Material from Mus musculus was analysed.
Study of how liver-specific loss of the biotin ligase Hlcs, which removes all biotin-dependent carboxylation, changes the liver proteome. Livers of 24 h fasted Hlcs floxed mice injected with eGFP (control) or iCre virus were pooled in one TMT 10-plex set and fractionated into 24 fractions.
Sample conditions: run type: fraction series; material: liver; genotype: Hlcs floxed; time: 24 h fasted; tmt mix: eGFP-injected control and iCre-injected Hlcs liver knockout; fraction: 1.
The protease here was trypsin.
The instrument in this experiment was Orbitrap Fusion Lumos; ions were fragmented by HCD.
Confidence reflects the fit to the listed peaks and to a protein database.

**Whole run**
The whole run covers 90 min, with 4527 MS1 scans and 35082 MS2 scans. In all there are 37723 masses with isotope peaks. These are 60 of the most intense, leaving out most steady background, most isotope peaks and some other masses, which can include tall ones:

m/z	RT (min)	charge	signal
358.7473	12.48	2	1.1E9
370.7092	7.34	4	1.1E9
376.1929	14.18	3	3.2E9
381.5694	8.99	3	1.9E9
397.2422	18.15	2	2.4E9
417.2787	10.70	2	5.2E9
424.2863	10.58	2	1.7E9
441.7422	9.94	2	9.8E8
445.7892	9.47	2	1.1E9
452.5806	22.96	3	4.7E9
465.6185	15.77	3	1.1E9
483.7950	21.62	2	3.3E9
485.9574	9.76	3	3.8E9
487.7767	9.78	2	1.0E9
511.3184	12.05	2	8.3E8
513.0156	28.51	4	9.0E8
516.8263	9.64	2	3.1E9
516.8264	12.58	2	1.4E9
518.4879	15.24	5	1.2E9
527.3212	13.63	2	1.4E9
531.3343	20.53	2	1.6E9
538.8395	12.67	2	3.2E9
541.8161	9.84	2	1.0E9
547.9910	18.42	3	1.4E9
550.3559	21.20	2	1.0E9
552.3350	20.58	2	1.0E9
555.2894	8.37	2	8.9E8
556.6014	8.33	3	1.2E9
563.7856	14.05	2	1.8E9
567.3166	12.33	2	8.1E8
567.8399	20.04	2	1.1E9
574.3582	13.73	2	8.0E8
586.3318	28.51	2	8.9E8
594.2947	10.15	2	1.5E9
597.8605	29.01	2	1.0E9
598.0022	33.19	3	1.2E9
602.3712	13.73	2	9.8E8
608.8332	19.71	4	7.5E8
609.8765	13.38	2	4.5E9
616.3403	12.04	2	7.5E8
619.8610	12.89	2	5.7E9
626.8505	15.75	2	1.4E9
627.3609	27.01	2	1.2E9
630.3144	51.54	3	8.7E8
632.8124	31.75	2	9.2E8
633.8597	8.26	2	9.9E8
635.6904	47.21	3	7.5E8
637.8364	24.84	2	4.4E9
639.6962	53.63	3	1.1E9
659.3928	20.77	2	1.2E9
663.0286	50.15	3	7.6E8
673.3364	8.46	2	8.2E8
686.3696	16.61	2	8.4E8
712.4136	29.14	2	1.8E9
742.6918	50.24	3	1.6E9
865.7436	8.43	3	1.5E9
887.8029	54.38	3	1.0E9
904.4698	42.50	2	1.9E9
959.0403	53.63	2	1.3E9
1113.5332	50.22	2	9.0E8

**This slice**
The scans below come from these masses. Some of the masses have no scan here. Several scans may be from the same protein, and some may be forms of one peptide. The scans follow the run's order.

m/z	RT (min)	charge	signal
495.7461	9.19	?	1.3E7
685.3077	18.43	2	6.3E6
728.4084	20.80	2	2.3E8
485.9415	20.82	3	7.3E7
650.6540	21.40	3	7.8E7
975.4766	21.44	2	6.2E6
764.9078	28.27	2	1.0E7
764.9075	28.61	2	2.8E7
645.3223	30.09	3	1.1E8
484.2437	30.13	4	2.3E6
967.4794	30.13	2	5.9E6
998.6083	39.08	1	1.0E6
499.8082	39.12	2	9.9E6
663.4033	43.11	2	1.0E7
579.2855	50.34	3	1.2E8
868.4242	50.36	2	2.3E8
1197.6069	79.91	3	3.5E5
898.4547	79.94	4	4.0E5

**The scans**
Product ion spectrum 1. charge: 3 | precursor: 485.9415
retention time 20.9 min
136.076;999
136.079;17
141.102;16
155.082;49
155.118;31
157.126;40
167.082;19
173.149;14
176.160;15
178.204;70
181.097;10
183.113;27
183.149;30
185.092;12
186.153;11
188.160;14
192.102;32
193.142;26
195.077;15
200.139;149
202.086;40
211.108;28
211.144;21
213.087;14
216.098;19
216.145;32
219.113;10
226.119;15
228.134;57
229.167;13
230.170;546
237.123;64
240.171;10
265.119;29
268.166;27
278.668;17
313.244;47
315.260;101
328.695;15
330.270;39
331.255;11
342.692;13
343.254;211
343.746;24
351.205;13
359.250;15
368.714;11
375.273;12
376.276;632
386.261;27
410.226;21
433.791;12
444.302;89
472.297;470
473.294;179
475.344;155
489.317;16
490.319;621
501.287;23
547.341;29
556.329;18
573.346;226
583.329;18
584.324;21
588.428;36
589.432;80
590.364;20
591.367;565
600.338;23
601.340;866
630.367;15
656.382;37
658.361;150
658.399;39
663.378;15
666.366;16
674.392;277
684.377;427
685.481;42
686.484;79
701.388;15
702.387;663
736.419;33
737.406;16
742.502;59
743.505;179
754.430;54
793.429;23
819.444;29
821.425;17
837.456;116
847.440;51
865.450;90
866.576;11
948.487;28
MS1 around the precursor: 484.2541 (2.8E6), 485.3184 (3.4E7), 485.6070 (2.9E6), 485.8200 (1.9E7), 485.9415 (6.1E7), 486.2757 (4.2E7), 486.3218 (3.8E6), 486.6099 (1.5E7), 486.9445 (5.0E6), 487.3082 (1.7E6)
ID: (tmt)-LEETYTNK(tmt)
Confidence: confident, 99%
Source protein: Hydroxymethylglutaryl-CoA synthase, mitochondrial (Hmgcs2, P54869)
Ion assignments: Y immonium 136.076 | internal TN 216.098 | cleaved tag 230.170 | internal TY-CO 237.123 | internal TY 265.119 | a1+ 315.260 | b1+ 343.254 | y1-NH3+ 359.250 | y4-H2O++ 368.714 | y1+ 376.276 | a2+ 444.302 | b2+ 472.297 | y2-NH3+ 473.294 | y2+ 490.319 | a3+ 573.346 | b3-H2O+ 583.329 | y3+ 591.367 | b3+ 601.340 | a4+ 674.392 | b4-H2O+ 684.377 | b4+ 702.387 | y4-H2O+ 736.419 | y4-NH3+ 737.406 | y4+ 754.430 | a5+ 837.456 | b5-H2O+ 847.440 | b5+ 865.450 | b6-H2O+ 948.487

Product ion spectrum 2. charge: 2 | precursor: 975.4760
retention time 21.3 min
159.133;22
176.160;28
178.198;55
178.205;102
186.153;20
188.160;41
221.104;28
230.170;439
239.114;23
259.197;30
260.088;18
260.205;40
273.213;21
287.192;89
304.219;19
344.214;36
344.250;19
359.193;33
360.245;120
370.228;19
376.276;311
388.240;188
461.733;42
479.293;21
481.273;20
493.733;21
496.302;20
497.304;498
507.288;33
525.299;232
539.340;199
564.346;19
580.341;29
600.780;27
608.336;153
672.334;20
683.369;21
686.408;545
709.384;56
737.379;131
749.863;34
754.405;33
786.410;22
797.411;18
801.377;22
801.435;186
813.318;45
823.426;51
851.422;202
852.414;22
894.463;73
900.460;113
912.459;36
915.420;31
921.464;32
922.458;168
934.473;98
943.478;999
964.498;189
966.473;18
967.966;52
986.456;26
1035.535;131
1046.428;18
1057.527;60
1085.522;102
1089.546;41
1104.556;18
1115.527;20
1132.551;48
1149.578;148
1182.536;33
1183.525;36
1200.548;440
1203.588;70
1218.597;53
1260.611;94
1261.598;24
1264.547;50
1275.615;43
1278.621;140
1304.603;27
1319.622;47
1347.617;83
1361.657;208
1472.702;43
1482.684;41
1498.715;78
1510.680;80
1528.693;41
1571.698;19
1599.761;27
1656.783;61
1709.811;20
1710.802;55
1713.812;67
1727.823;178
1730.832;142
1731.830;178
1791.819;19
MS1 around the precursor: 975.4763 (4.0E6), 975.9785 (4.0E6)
ID: (tmt)-GTHM(ox)ENAYDFYK(tmt)
Confidence: confident, 99%
Source protein: Hydroxymethylglutaryl-CoA synthase, mitochondrial (Hmgcs2, P54869)
Ion assignments: cleaved tag 230.170 | a1+ 259.197 | b1+ 287.192 | a2+ 360.245 | b2-H2O+ 370.228 | y1+ 376.276 | b2+ 388.240 | b7++ 493.733 | a3+ 497.304 | b3-H2O+ 507.288 | b3+ 525.299 | y2+ 539.340 | b4-CH4SO+ 608.336 | b4+ 672.334 | y3+ 686.408 | b5-CH4SO+ 737.379 | b5+ 801.377 | y4+ 801.435 | b6-CH4SO+ 851.422 | b6+ 915.420 | b7-CH4SO+ 922.458 | precursor-CH4SO++ 943.478 | y5+ 964.498 | precursor-H2O++ 966.473 | b7+ 986.456 | y6+ 1035.535 | b8-CH4SO+ 1085.522 | y7-NH3+ 1132.551 | y7+ 1149.578 | b9-CH4SO+ 1200.548 | y8-H2O+ 1260.611 | y8-NH3+ 1261.598 | b9+ 1264.547 | y8+ 1278.621 | b10-CH4SO+ 1347.617 | y9-CH4SO+ 1361.657 | y10-CH4SO+ 1498.715 | b11-CH4SO+ 1510.680 | y11-CH4SO+ 1599.761

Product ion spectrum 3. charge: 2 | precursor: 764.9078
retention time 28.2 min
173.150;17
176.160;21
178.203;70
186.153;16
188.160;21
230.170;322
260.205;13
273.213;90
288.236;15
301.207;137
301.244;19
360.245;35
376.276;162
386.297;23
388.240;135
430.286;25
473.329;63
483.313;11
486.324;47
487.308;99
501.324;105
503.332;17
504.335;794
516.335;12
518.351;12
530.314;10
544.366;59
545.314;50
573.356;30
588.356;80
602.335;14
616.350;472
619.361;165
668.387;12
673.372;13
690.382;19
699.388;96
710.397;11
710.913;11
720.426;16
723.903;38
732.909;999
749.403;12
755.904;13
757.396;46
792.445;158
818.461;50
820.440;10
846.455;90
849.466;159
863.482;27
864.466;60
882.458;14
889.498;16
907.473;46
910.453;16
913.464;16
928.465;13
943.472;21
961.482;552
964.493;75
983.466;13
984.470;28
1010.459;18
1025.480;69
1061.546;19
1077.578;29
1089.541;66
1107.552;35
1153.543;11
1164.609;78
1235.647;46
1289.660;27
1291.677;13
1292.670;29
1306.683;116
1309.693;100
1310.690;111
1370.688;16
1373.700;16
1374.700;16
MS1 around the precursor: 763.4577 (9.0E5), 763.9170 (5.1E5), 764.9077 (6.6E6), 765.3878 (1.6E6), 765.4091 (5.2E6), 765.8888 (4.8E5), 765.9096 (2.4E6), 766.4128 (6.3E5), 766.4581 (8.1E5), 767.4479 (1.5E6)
ID: (tmt)-ASLDM(ox)FN(deam)QK(tmt)
Confidence: confident, 99%
Source protein: Hydroxymethylglutaryl-CoA synthase, mitochondrial (Hmgcs2, P54869)
Ion assignments: cleaved tag 230.170 | a1+ 273.213 | b1+ 301.207 | a2+ 360.245 | y1+ 376.276 | b2+ 388.240 | a3+ 473.329 | b3-H2O+ 483.313 | y2-H2O+ 486.324 | y2-NH3+ 487.308 | b3+ 501.324 | y2+ 504.335 | a4+ 588.356 | y3-NH3+ 602.335 | b4+ 616.350 | y3+ 619.361 | b5-CH4SO+ 699.388 | precursor-CH4SO++ 732.909 | y4-NH3+ 749.403 | precursor-H2O++ 755.904 | b6-CH4SO+ 846.455 | y5-CH4SO+ 849.466 | a6+ 882.458 | b6+ 910.453 | y5+ 913.464 | b7-CH4SO+ 961.482 | y6-CH4SO+ 964.493 | b7+ 1025.480 | y7-CH4SO+ 1077.578 | b8-CH4SO+ 1089.541 | b8+ 1153.543 | y8-CH4SO+ 1164.609

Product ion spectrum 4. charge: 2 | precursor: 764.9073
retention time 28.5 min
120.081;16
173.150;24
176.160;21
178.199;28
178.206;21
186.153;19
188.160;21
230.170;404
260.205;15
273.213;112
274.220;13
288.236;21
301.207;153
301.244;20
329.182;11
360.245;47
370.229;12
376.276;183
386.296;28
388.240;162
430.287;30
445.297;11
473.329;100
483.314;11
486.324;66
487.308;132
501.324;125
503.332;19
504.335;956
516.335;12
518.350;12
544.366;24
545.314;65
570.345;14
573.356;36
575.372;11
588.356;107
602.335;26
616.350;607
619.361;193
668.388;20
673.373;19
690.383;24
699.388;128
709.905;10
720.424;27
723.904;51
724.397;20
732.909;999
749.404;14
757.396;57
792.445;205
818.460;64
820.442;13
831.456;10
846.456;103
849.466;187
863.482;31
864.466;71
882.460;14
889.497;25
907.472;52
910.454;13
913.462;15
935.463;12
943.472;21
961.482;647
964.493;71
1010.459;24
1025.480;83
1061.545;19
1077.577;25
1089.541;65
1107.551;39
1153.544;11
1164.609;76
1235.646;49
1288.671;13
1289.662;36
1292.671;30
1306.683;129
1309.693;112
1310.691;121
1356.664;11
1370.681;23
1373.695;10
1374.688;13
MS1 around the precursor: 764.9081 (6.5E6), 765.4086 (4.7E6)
The same precursor as scan 3 and at about the same time. Shared peaks include scan 3's b4+, b6+, b7+, b8+, y1+, y2+, y3+ and y5+.
ID: (tmt)-ASLDM(ox)FN(deam)QK(tmt)
Confidence: confident, 99%
Source protein: Hydroxymethylglutaryl-CoA synthase, mitochondrial (Hmgcs2, P54869)
Ion assignments: F immonium 120.081 | cleaved tag 230.170 | a1+ 273.213 | b1+ 301.207 | a2+ 360.245 | b2-H2O+ 370.229 | y1+ 376.276 | b2+ 388.240 | a3+ 473.329 | b3-H2O+ 483.314 | y2-H2O+ 486.324 | y2-NH3+ 487.308 | b3+ 501.324 | y2+ 504.335 | a4+ 588.356 | y3-NH3+ 602.335 | b4+ 616.350 | y3+ 619.361 | b5-CH4SO+ 699.388 | precursor-CH4SO++ 732.909 | y4-NH3+ 749.404 | b6-CH4SO+ 846.456 | y5-CH4SO+ 849.466 | a6+ 882.460 | b6+ 910.454 | y5+ 913.462 | b7-CH4SO+ 961.482 | y6-CH4SO+ 964.493 | b7+ 1025.480 | y7-CH4SO+ 1077.577 | b8-CH4SO+ 1089.541 | b8+ 1153.544 | y8-CH4SO+ 1164.609

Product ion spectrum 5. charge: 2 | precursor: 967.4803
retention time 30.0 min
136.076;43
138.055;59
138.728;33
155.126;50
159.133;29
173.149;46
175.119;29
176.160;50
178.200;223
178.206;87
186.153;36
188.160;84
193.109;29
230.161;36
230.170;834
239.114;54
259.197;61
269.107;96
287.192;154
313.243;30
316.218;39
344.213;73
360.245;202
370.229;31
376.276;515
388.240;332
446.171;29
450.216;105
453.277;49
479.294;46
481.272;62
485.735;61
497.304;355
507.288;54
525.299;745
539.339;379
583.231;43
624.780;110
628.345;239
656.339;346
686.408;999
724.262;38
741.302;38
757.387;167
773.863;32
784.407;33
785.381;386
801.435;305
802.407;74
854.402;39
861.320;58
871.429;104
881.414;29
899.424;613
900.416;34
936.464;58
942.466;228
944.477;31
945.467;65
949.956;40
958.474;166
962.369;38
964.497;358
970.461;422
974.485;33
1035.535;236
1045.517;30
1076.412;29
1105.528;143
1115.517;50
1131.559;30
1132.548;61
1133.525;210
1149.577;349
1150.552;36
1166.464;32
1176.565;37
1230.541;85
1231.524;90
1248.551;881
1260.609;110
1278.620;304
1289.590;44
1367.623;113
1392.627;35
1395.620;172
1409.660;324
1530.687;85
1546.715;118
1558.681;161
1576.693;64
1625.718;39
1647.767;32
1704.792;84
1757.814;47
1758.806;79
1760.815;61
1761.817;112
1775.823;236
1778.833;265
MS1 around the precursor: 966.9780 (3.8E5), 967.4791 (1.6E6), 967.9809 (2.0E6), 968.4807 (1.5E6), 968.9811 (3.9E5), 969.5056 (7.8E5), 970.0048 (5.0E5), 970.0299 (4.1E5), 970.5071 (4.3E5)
Compared with scan 2, the neutral mass is about 15.99 Da lighter. Recurring here: that scan's y1+, y2+, y3+, y4+, y5+, y6+, y7+ and y8+. Shifted by that mass, divided by the ion's charge: that scan's b4+ to 656.339, b5+ to 785.381, b6+ to 899.424, b7+ to 970.461, b7++ to 485.735.
ID: (tmt)-GTHMENAYDFYK(tmt)
Confidence: confident, 99%
Source protein: Hydroxymethylglutaryl-CoA synthase, mitochondrial (Hmgcs2, P54869)
Ion assignments: Y immonium 136.076 | cleaved tag 230.170 | internal TH 239.114 | a1+ 259.197 | internal HM 269.107 | b1+ 287.192 | a2+ 360.245 | b2-H2O+ 370.229 | y1+ 376.276 | b2+ 388.240 | internal MENA 446.171 | b6++ 450.216 | b7++ 485.735 | a3+ 497.304 | b3-H2O+ 507.288 | b3+ 525.299 | y2+ 539.339 | b9++ 624.780 | a4+ 628.345 | b4+ 656.339 | y3+ 686.408 | a5+ 757.387 | y10++ 773.863 | y4-NH3+ 784.407 | b5+ 785.381 | y4+ 801.435 | a6+ 871.429 | b6-H2O+ 881.414 | b6+ 899.424 | a7+ 942.466 | precursor-H2O++ 958.474 | y5+ 964.497 | b7+ 970.461 | y6+ 1035.535 | a8+ 1105.528 | b8-H2O+ 1115.517 | y7-H2O+ 1131.559 | y7-NH3+ 1132.548 | b8+ 1133.525 | y7+ 1149.577 | b9-H2O+ 1230.541 | b9-NH3+ 1231.524 | b9+ 1248.551 | y8-H2O+ 1260.609 | y8+ 1278.620 | a10+ 1367.623 | y9-NH3+ 1392.627 | b10+ 1395.620 | y9+ 1409.660 | a11+ 1530.687 | y10+ 1546.715 | b11+ 1558.681 | y11+ 1647.767

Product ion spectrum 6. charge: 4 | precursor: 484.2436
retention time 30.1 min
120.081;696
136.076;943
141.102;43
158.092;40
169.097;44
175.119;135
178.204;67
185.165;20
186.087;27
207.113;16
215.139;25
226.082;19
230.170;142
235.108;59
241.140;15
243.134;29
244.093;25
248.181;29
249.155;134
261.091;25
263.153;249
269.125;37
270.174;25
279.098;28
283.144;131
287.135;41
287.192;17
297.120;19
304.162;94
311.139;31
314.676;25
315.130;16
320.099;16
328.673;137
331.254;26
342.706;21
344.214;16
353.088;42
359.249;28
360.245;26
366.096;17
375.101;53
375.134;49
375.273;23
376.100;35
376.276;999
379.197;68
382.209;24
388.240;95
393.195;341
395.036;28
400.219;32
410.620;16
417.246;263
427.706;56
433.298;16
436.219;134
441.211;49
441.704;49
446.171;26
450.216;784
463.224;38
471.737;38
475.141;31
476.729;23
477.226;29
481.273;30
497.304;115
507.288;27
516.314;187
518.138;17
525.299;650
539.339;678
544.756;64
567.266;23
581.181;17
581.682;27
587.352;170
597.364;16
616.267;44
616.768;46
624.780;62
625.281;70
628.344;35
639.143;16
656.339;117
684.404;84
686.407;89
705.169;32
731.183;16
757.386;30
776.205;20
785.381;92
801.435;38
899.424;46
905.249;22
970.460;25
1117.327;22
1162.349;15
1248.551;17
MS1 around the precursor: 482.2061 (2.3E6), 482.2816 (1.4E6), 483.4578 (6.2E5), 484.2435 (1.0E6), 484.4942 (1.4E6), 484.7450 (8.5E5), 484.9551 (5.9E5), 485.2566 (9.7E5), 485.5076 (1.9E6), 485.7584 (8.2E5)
The same neutral mass as scan 5, at another charge and at about the same time. Recurring here: that scan's b6++, b7+, b9+, b9++, y1+, y2+, y3+ and y4+.
ID: (tmt)-GTHMENAYDFYK(tmt)
Confidence: confident, 99%
Source protein: Hydroxymethylglutaryl-CoA synthase, mitochondrial (Hmgcs2, P54869)
Ion assignments: F immonium 120.081 | Y immonium 136.076 | internal NA-CO 158.092 | internal NA 186.087 | internal AY-CO 207.113 | internal EN-H2O 226.082 | cleaved tag 230.170 | internal AY 235.108 | internal EN 244.093 | internal ME 261.091 | b3++ 263.153 | y2++ 270.174 | internal YD 279.098 | internal FY-CO 283.144 | b1+ 287.192 | internal ENA-H2O 297.120 | internal FY 311.139 | internal ENA 315.130 | b4++ 328.673 | y1-NH3+ 359.249 | a2+ 360.245 | internal MEN 375.134 | y1+ 376.276 | b2+ 388.240 | b5++ 393.195 | b6-H2O++ 441.211 | b6-NH3++ 441.704 | internal MENA 446.171 | b6++ 450.216 | b7-H2O++ 476.729 | b7-NH3++ 477.226 | a3+ 497.304 | b3-H2O+ 507.288 | b3+ 525.299 | y2+ 539.339 | b8++ 567.266 | b9-NH3++ 616.267 | b9-NH3++ M+1 616.768 | b9++ 624.780 | b9++ M+1 625.281 | a4+ 628.344 | b4+ 656.339 | y3+ 686.407 | a5+ 757.386 | b5+ 785.381 | y4+ 801.435 | b6+ 899.424 | b7+ 970.460 | b9+ 1248.551

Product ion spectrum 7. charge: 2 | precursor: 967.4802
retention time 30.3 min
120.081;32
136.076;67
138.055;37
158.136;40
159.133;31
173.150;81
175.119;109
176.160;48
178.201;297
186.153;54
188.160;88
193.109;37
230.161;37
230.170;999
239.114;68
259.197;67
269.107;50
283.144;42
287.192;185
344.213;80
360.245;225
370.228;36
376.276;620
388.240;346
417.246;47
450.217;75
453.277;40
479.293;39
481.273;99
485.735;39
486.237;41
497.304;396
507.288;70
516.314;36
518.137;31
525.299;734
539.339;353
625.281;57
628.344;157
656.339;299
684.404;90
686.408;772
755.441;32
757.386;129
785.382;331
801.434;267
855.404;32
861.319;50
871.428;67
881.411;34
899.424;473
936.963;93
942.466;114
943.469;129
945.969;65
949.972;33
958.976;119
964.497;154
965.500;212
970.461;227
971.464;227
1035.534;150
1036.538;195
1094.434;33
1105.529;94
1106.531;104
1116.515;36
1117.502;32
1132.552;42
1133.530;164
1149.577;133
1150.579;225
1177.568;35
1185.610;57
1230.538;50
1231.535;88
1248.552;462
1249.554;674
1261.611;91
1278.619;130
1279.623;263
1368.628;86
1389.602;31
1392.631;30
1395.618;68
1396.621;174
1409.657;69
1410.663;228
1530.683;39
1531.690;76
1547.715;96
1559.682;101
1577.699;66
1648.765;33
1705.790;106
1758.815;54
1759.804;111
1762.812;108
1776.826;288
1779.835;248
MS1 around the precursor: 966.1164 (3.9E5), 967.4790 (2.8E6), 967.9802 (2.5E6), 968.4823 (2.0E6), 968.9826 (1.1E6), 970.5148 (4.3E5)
The same precursor as scan 5 and at about the same time. Shared peaks include scan 5's y2+, y3+, y4+, y5+, y6+, y7+, y8+ and y9+.
ID: (tmt)-GTHMENAYDFYK(tmt)
Confidence: confident, 99%
Source protein: Hydroxymethylglutaryl-CoA synthase, mitochondrial (Hmgcs2, P54869)
Ion assignments: F immonium 120.081 | Y immonium 136.076 | cleaved tag 230.170 | internal TH 239.114 | a1+ 259.197 | internal HM 269.107 | b1+ 287.192 | a2+ 360.245 | b2-H2O+ 370.228 | y1+ 376.276 | b2+ 388.240 | b6++ 450.217 | b7++ 485.735 | b7++ M+1 486.237 | a3+ 497.304 | b3-H2O+ 507.288 | b3+ 525.299 | y2+ 539.339 | a4+ 628.344 | b4+ 656.339 | y3+ 686.408 | a5+ 757.386 | b5+ 785.382 | y4+ 801.434 | a6+ 871.428 | b6-H2O+ 881.411 | b6+ 899.424 | a7+ 942.466 | a7+ M+1 943.469 | y5+ 964.497 | b7+ 970.461 | b7+ M+1 971.464 | y6+ 1035.534 | y6+ M+1 1036.538 | a8+ 1105.529 | a8+ M+1 1106.531 | y7-NH3+ 1132.552 | b8+ 1133.530 | y7+ 1149.577 | b9-H2O+ 1230.538 | b9-NH3+ 1231.535 | b9+ 1248.552 | b9+ M+1 1249.554 | y8+ 1278.619 | y9-NH3+ 1392.631 | b10+ 1395.618 | y9+ 1409.657

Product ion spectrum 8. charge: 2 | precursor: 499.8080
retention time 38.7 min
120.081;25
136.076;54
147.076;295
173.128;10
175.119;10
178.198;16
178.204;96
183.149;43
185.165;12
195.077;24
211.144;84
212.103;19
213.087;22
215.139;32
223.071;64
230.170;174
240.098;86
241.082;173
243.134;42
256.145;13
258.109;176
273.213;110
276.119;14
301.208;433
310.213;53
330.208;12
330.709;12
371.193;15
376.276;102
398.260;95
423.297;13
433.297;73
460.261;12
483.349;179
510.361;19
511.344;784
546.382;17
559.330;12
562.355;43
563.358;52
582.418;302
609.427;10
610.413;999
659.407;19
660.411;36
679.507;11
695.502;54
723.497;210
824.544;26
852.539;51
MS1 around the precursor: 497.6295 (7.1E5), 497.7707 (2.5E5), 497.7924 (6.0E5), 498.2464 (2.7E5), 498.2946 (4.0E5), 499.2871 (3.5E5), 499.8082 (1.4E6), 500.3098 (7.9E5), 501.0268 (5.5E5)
ID: (tmt)-APLVLEQ
Confidence: confident, 98%
Source protein: Hydroxymethylglutaryl-CoA synthase, mitochondrial (Hmgcs2, P54869)
Ion assignments: y1+ 147.076 | internal PL-CO 183.149 | internal PL 211.144 | internal LE-CO 215.139 | cleaved tag 230.170 | internal LE 243.134 | y2-H2O+ 258.109 | a1+ 273.213 | y2+ 276.119 | b1+ 301.208 | internal PLV 310.213 | y3-H2O+ 371.193 | b2+ 398.260 | internal PLVL 423.297 | a3+ 483.349 | b3+ 511.344 | a4+ 582.418 | b4+ 610.413 | a5+ 695.502 | b5+ 723.497 | a6+ 824.544 | b6+ 852.539

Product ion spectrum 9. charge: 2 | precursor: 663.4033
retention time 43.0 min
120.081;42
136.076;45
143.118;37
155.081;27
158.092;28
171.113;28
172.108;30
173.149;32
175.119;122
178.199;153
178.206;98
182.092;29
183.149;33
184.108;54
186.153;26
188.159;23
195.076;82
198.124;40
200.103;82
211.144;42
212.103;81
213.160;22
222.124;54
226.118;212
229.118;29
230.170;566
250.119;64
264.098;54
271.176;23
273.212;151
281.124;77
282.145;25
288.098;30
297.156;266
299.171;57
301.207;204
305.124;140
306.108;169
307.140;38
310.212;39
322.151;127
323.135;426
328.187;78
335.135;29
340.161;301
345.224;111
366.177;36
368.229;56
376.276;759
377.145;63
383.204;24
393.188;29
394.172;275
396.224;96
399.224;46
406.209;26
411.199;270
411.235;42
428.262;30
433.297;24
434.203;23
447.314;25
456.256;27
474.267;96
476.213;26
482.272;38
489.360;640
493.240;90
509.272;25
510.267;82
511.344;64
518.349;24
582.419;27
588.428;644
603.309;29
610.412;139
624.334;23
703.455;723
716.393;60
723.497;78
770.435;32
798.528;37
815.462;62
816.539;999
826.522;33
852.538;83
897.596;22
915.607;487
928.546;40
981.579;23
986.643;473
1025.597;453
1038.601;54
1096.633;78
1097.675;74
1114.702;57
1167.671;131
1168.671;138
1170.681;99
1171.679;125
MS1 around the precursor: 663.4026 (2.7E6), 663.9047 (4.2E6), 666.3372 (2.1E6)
Relative to scan 8, the neutral mass is about 327.19 Da heavier. Shared peaks include that scan's b1+, b3+, b4+, b5+ and b6+. Moved by the same mass: scan 8's y1+ to 474.267 (y4+ here), y2+ to 603.309 (y5+ here).
ID: (tmt)-APLVLEQ(deam)GLR
Confidence: confident, 99%
Source protein: Hydroxymethylglutaryl-CoA synthase, mitochondrial (Hmgcs2, P54869)
Ion assignments: y1-NH3+ 158.092 | y1+ 175.119 | cleaved tag 230.170 | y2-NH3+ 271.176 | a1+ 273.212 | b1+ 301.207 | y3+ 345.224 | y4-H2O+ 456.256 | y4+ 474.267 | b3+ 511.344 | a4+ 582.419 | y5+ 603.309 | b4+ 610.412 | y6+ 716.393 | b5+ 723.497 | y7+ 815.462 | b6+ 852.538 | y8+ 928.546 | b7+ 981.579 | y9+ 1025.597 | b8+ 1038.601

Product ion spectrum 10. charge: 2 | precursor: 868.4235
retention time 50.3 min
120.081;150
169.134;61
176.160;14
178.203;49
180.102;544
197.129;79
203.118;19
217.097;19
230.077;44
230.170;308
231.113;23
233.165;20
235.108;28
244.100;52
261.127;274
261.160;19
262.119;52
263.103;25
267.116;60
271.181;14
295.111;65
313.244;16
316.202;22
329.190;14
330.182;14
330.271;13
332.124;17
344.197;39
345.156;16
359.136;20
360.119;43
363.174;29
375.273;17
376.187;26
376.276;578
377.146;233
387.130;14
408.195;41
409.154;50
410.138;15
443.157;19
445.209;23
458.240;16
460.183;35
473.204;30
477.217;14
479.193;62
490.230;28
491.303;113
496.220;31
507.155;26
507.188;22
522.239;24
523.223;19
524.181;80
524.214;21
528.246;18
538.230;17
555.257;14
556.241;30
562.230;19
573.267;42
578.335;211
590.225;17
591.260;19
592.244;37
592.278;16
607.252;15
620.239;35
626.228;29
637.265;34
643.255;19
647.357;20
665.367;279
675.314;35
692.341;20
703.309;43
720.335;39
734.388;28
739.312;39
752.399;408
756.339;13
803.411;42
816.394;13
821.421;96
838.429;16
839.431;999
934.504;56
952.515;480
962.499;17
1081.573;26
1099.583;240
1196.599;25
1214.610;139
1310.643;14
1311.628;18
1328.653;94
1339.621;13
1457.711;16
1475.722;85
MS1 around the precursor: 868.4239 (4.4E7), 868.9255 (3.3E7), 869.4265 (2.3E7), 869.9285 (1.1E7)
ID: LM(ox)FNDFLSSSSDK(tmt)
Confidence: confident, 99%
Source protein: Hydroxymethylglutaryl-CoA synthase, mitochondrial (Hmgcs2, P54869)
Ion assignments: F immonium 120.081 | b2-CH4SO+ 197.129 | internal ND 230.077 | cleaved tag 230.170 | internal FL-CO 233.165 | internal DF-CO 235.108 | b2+ 261.127 | internal FL 261.160 | internal FN 262.119 | internal DF 263.103 | internal M(ox)F-CO 267.116 | internal M(ox)F 295.111 | b3-CH4SO+ 344.197 | internal DFL 376.187 | y1+ 376.276 | internal FND 377.146 | b3+ 408.195 | internal M(ox)FN 409.154 | b4-CH4SO+ 458.240 | internal NDFL 490.230 | y2+ 491.303 | b4+ 522.239 | internal M(ox)FND 524.181 | internal FNDF 524.214 | b5-CH4SO+ 573.267 | y3+ 578.335 | b5-NH3+ 620.239 | b5+ 637.265 | y4-H2O+ 647.357 | y4+ 665.367 | b6-CH4SO+ 720.335 | y5-H2O+ 734.388 | y5+ 752.399 | y6-H2O+ 821.421 | y6+ 839.431 | y7-H2O+ 934.504 | y7+ 952.515 | y8-H2O+ 1081.573 | y8+ 1099.583 | y9-H2O+ 1196.599 | y9+ 1214.610 | y10-H2O+ 1310.643 | y10-NH3+ 1311.628 | y10+ 1328.653 | y11-H2O+ 1457.711 | y11+ 1475.722

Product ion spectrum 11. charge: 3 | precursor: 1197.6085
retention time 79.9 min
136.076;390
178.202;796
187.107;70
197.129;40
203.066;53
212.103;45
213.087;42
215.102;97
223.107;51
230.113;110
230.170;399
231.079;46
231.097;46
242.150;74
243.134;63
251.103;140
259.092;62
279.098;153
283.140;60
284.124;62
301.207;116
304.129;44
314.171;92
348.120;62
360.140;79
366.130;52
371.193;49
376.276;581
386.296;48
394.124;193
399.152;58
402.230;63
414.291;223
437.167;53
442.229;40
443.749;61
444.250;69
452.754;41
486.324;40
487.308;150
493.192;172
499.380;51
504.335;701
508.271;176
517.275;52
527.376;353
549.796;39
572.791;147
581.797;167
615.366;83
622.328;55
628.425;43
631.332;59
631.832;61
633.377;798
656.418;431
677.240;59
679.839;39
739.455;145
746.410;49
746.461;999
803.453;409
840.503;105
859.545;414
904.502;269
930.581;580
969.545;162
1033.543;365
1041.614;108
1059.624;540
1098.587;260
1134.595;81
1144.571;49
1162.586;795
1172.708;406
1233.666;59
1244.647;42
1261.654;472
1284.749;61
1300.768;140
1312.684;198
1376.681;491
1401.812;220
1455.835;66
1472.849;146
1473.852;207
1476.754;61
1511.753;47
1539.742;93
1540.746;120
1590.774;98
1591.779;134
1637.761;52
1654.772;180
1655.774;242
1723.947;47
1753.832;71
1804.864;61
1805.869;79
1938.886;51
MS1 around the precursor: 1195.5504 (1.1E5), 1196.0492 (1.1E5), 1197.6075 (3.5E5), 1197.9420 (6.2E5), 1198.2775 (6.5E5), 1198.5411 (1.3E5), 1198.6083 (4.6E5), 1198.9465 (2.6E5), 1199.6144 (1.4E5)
ID: (tmt)-ALLEM(ox)TEEVDYDVDSYATQLEAILEQK(tmt)
Confidence: confident, 99%
Source protein: Kinesin-like protein KIF2A (Kif2a, P28740)
Ion assignments: Y immonium 136.076 | internal VD-CO 187.107 | internal DS 203.066 | internal TQ-H2O 212.103 | internal TE-H2O 213.087 | internal VD 215.102 | internal SY-CO 223.107 | internal TQ 230.113 | cleaved tag 230.170 | internal TE 231.097 | internal QL 242.150 | internal LE 243.134 | internal SY 251.103 | internal EE 259.092 | internal DY 279.098 | b1+ 301.207 | internal LEA 314.171 | internal DSY-H2O 348.120 | internal TEE 360.140 | internal DSY 366.130 | internal QLE 371.193 | y1+ 376.276 | a2+ 386.296 | internal DYD 394.124 | b2+ 414.291 | internal DSYA 437.167 | internal QLEA 442.229 | y2-H2O+ 486.324 | y2-NH3+ 487.308 | internal VDYD 493.192 | a3+ 499.380 | y2+ 504.335 | b3+ 527.376 | y3-H2O+ 615.366 | a4+ 628.425 | y3+ 633.377 | b4+ 656.418 | b5-CH4SO+ 739.455 | y4+ 746.461 | b5+ 803.453 | b6-CH4SO+ 840.503 | y5+ 859.545 | b6+ 904.502 | y6+ 930.581 | b7-CH4SO+ 969.545 | b7+ 1033.543 | y7-H2O+ 1041.614 | y7+ 1059.624 | b8-CH4SO+ 1098.587 | a8+ 1134.595 | b8-H2O+ 1144.571 | b8+ 1162.586 | y8+ 1172.708 | a9+ 1233.666 | b9+ 1261.654 | y9+ 1300.768 | b10-CH4SO+ 1312.684 | b10+ 1376.681 | y10+ 1401.812 | y11-NH3+ 1455.835 | y11+ 1472.849 | y11+ M+1 1473.852 | a11+ 1511.753 | b11+ 1539.742 | b11+ M+1 1540.746 | b12-CH4SO+ 1590.774 | b12-CH4SO+ M+1 1591.779 | b12+ 1654.772 | b12+ M+1 1655.774 | b13+ 1753.832 | b14-CH4SO+ 1804.864 | b14-CH4SO+ M+1 1805.869

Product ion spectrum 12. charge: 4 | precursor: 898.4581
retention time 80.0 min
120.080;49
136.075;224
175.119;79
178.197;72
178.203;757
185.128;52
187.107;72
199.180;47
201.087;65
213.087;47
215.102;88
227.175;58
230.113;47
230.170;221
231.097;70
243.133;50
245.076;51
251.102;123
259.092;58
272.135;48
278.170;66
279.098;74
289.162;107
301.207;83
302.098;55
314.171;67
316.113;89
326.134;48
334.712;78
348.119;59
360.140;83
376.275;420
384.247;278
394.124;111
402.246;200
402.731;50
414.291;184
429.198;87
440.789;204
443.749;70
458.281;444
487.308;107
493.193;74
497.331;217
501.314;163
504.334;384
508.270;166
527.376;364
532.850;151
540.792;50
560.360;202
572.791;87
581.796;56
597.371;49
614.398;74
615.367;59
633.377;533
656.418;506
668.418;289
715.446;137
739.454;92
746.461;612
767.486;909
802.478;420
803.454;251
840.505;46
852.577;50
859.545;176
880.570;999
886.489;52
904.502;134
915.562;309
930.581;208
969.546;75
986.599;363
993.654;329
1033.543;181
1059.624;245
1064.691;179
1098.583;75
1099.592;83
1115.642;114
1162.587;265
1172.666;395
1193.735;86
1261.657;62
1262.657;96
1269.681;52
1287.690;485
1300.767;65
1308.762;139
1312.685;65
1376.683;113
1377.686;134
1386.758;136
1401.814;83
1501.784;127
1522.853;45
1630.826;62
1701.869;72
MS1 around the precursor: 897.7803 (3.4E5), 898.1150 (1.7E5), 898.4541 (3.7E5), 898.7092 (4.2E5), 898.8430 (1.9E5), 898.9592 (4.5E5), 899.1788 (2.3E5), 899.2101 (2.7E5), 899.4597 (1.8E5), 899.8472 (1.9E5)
The same neutral mass as scan 11, at another charge and at about the same time. Recurring here: scan 11's y2+, y3+, y4+, y5+, y6+, y7+, y9+ and y10+.
ID: (tmt)-ALLEM(ox)TEEVDYDVDSYATQLEAILEQK(tmt)
Confidence: confident, 99%
Source protein: Kinesin-like protein KIF2A (Kif2a, P28740)
Ion assignments: Y immonium 136.075 | cleaved tag 230.170 | b1+ 301.207 | internal LEA 314.171 | internal TEE 360.140 | y1+ 376.275 | internal DYD 394.124 | b2+ 414.291 | y2-NH3+ 487.308 | internal VDYD 493.193 | y2+ 504.334 | b3+ 527.376 | y3-H2O+ 615.367 | y3+ 633.377 | b4+ 656.418 | b5-CH4SO+ 739.454 | y4+ 746.461 | b5+ 803.454 | b6-CH4SO+ 840.505 | y5+ 859.545 | b6-H2O+ 886.489 | b6+ 904.502 | y6+ 930.581 | b7-CH4SO+ 969.546 | b7+ 1033.543 | y7+ 1059.624 | b8-CH4SO+ 1098.583 | b8-CH4SO+ M+1 1099.592 | b8+ 1162.587 | b9+ 1261.657 | b9+ M+1 1262.657 | y9+ 1300.767 | b10-CH4SO+ 1312.685 | b10+ 1376.683 | b10+ M+1 1377.686 | y10+ 1401.814

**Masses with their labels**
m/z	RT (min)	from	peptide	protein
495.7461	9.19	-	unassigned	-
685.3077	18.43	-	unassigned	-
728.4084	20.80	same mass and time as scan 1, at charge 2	(tmt)-LEETYTNK(tmt)	Hmgcs2
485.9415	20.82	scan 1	(tmt)-LEETYTNK(tmt)	Hmgcs2
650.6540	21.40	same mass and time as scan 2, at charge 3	(tmt)-GTHM(ox)ENAYDFYK(tmt)	Hmgcs2
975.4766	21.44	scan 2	(tmt)-GTHM(ox)ENAYDFYK(tmt)	Hmgcs2
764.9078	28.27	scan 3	(tmt)-ASLDM(ox)FN(deam)QK(tmt)	Hmgcs2
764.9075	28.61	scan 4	(tmt)-ASLDM(ox)FN(deam)QK(tmt)	Hmgcs2
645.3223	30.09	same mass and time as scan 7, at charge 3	(tmt)-GTHMENAYDFYK(tmt)	Hmgcs2
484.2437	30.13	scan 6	(tmt)-GTHMENAYDFYK(tmt)	Hmgcs2
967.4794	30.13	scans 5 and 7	(tmt)-GTHMENAYDFYK(tmt)	Hmgcs2
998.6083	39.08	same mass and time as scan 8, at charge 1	(tmt)-APLVLEQ	Hmgcs2
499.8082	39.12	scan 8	(tmt)-APLVLEQ	Hmgcs2
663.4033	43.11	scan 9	(tmt)-APLVLEQ(deam)GLR	Hmgcs2
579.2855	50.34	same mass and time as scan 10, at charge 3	LM(ox)FNDFLSSSSDK(tmt)	Hmgcs2
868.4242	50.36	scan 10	LM(ox)FNDFLSSSSDK(tmt)	Hmgcs2
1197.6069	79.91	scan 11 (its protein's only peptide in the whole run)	(tmt)-ALLEM(ox)TEEVDYDVDSYATQLEAILEQK(tmt)	Kif2a (rests on one peptide)
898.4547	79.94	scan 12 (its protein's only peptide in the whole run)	(tmt)-ALLEM(ox)TEEVDYDVDSYATQLEAILEQK(tmt)	Kif2a (rests on one peptide)

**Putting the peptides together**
- Scans 1, 2, 3, 4, 5, 6, 7, 8, 9 and 10: 6 peptides of Hydroxymethylglutaryl-CoA synthase, mitochondrial (Hmgcs2, P54869). These scans cover residues 222-243, 315-327, 343-350 and 359-367 of its 508 residues.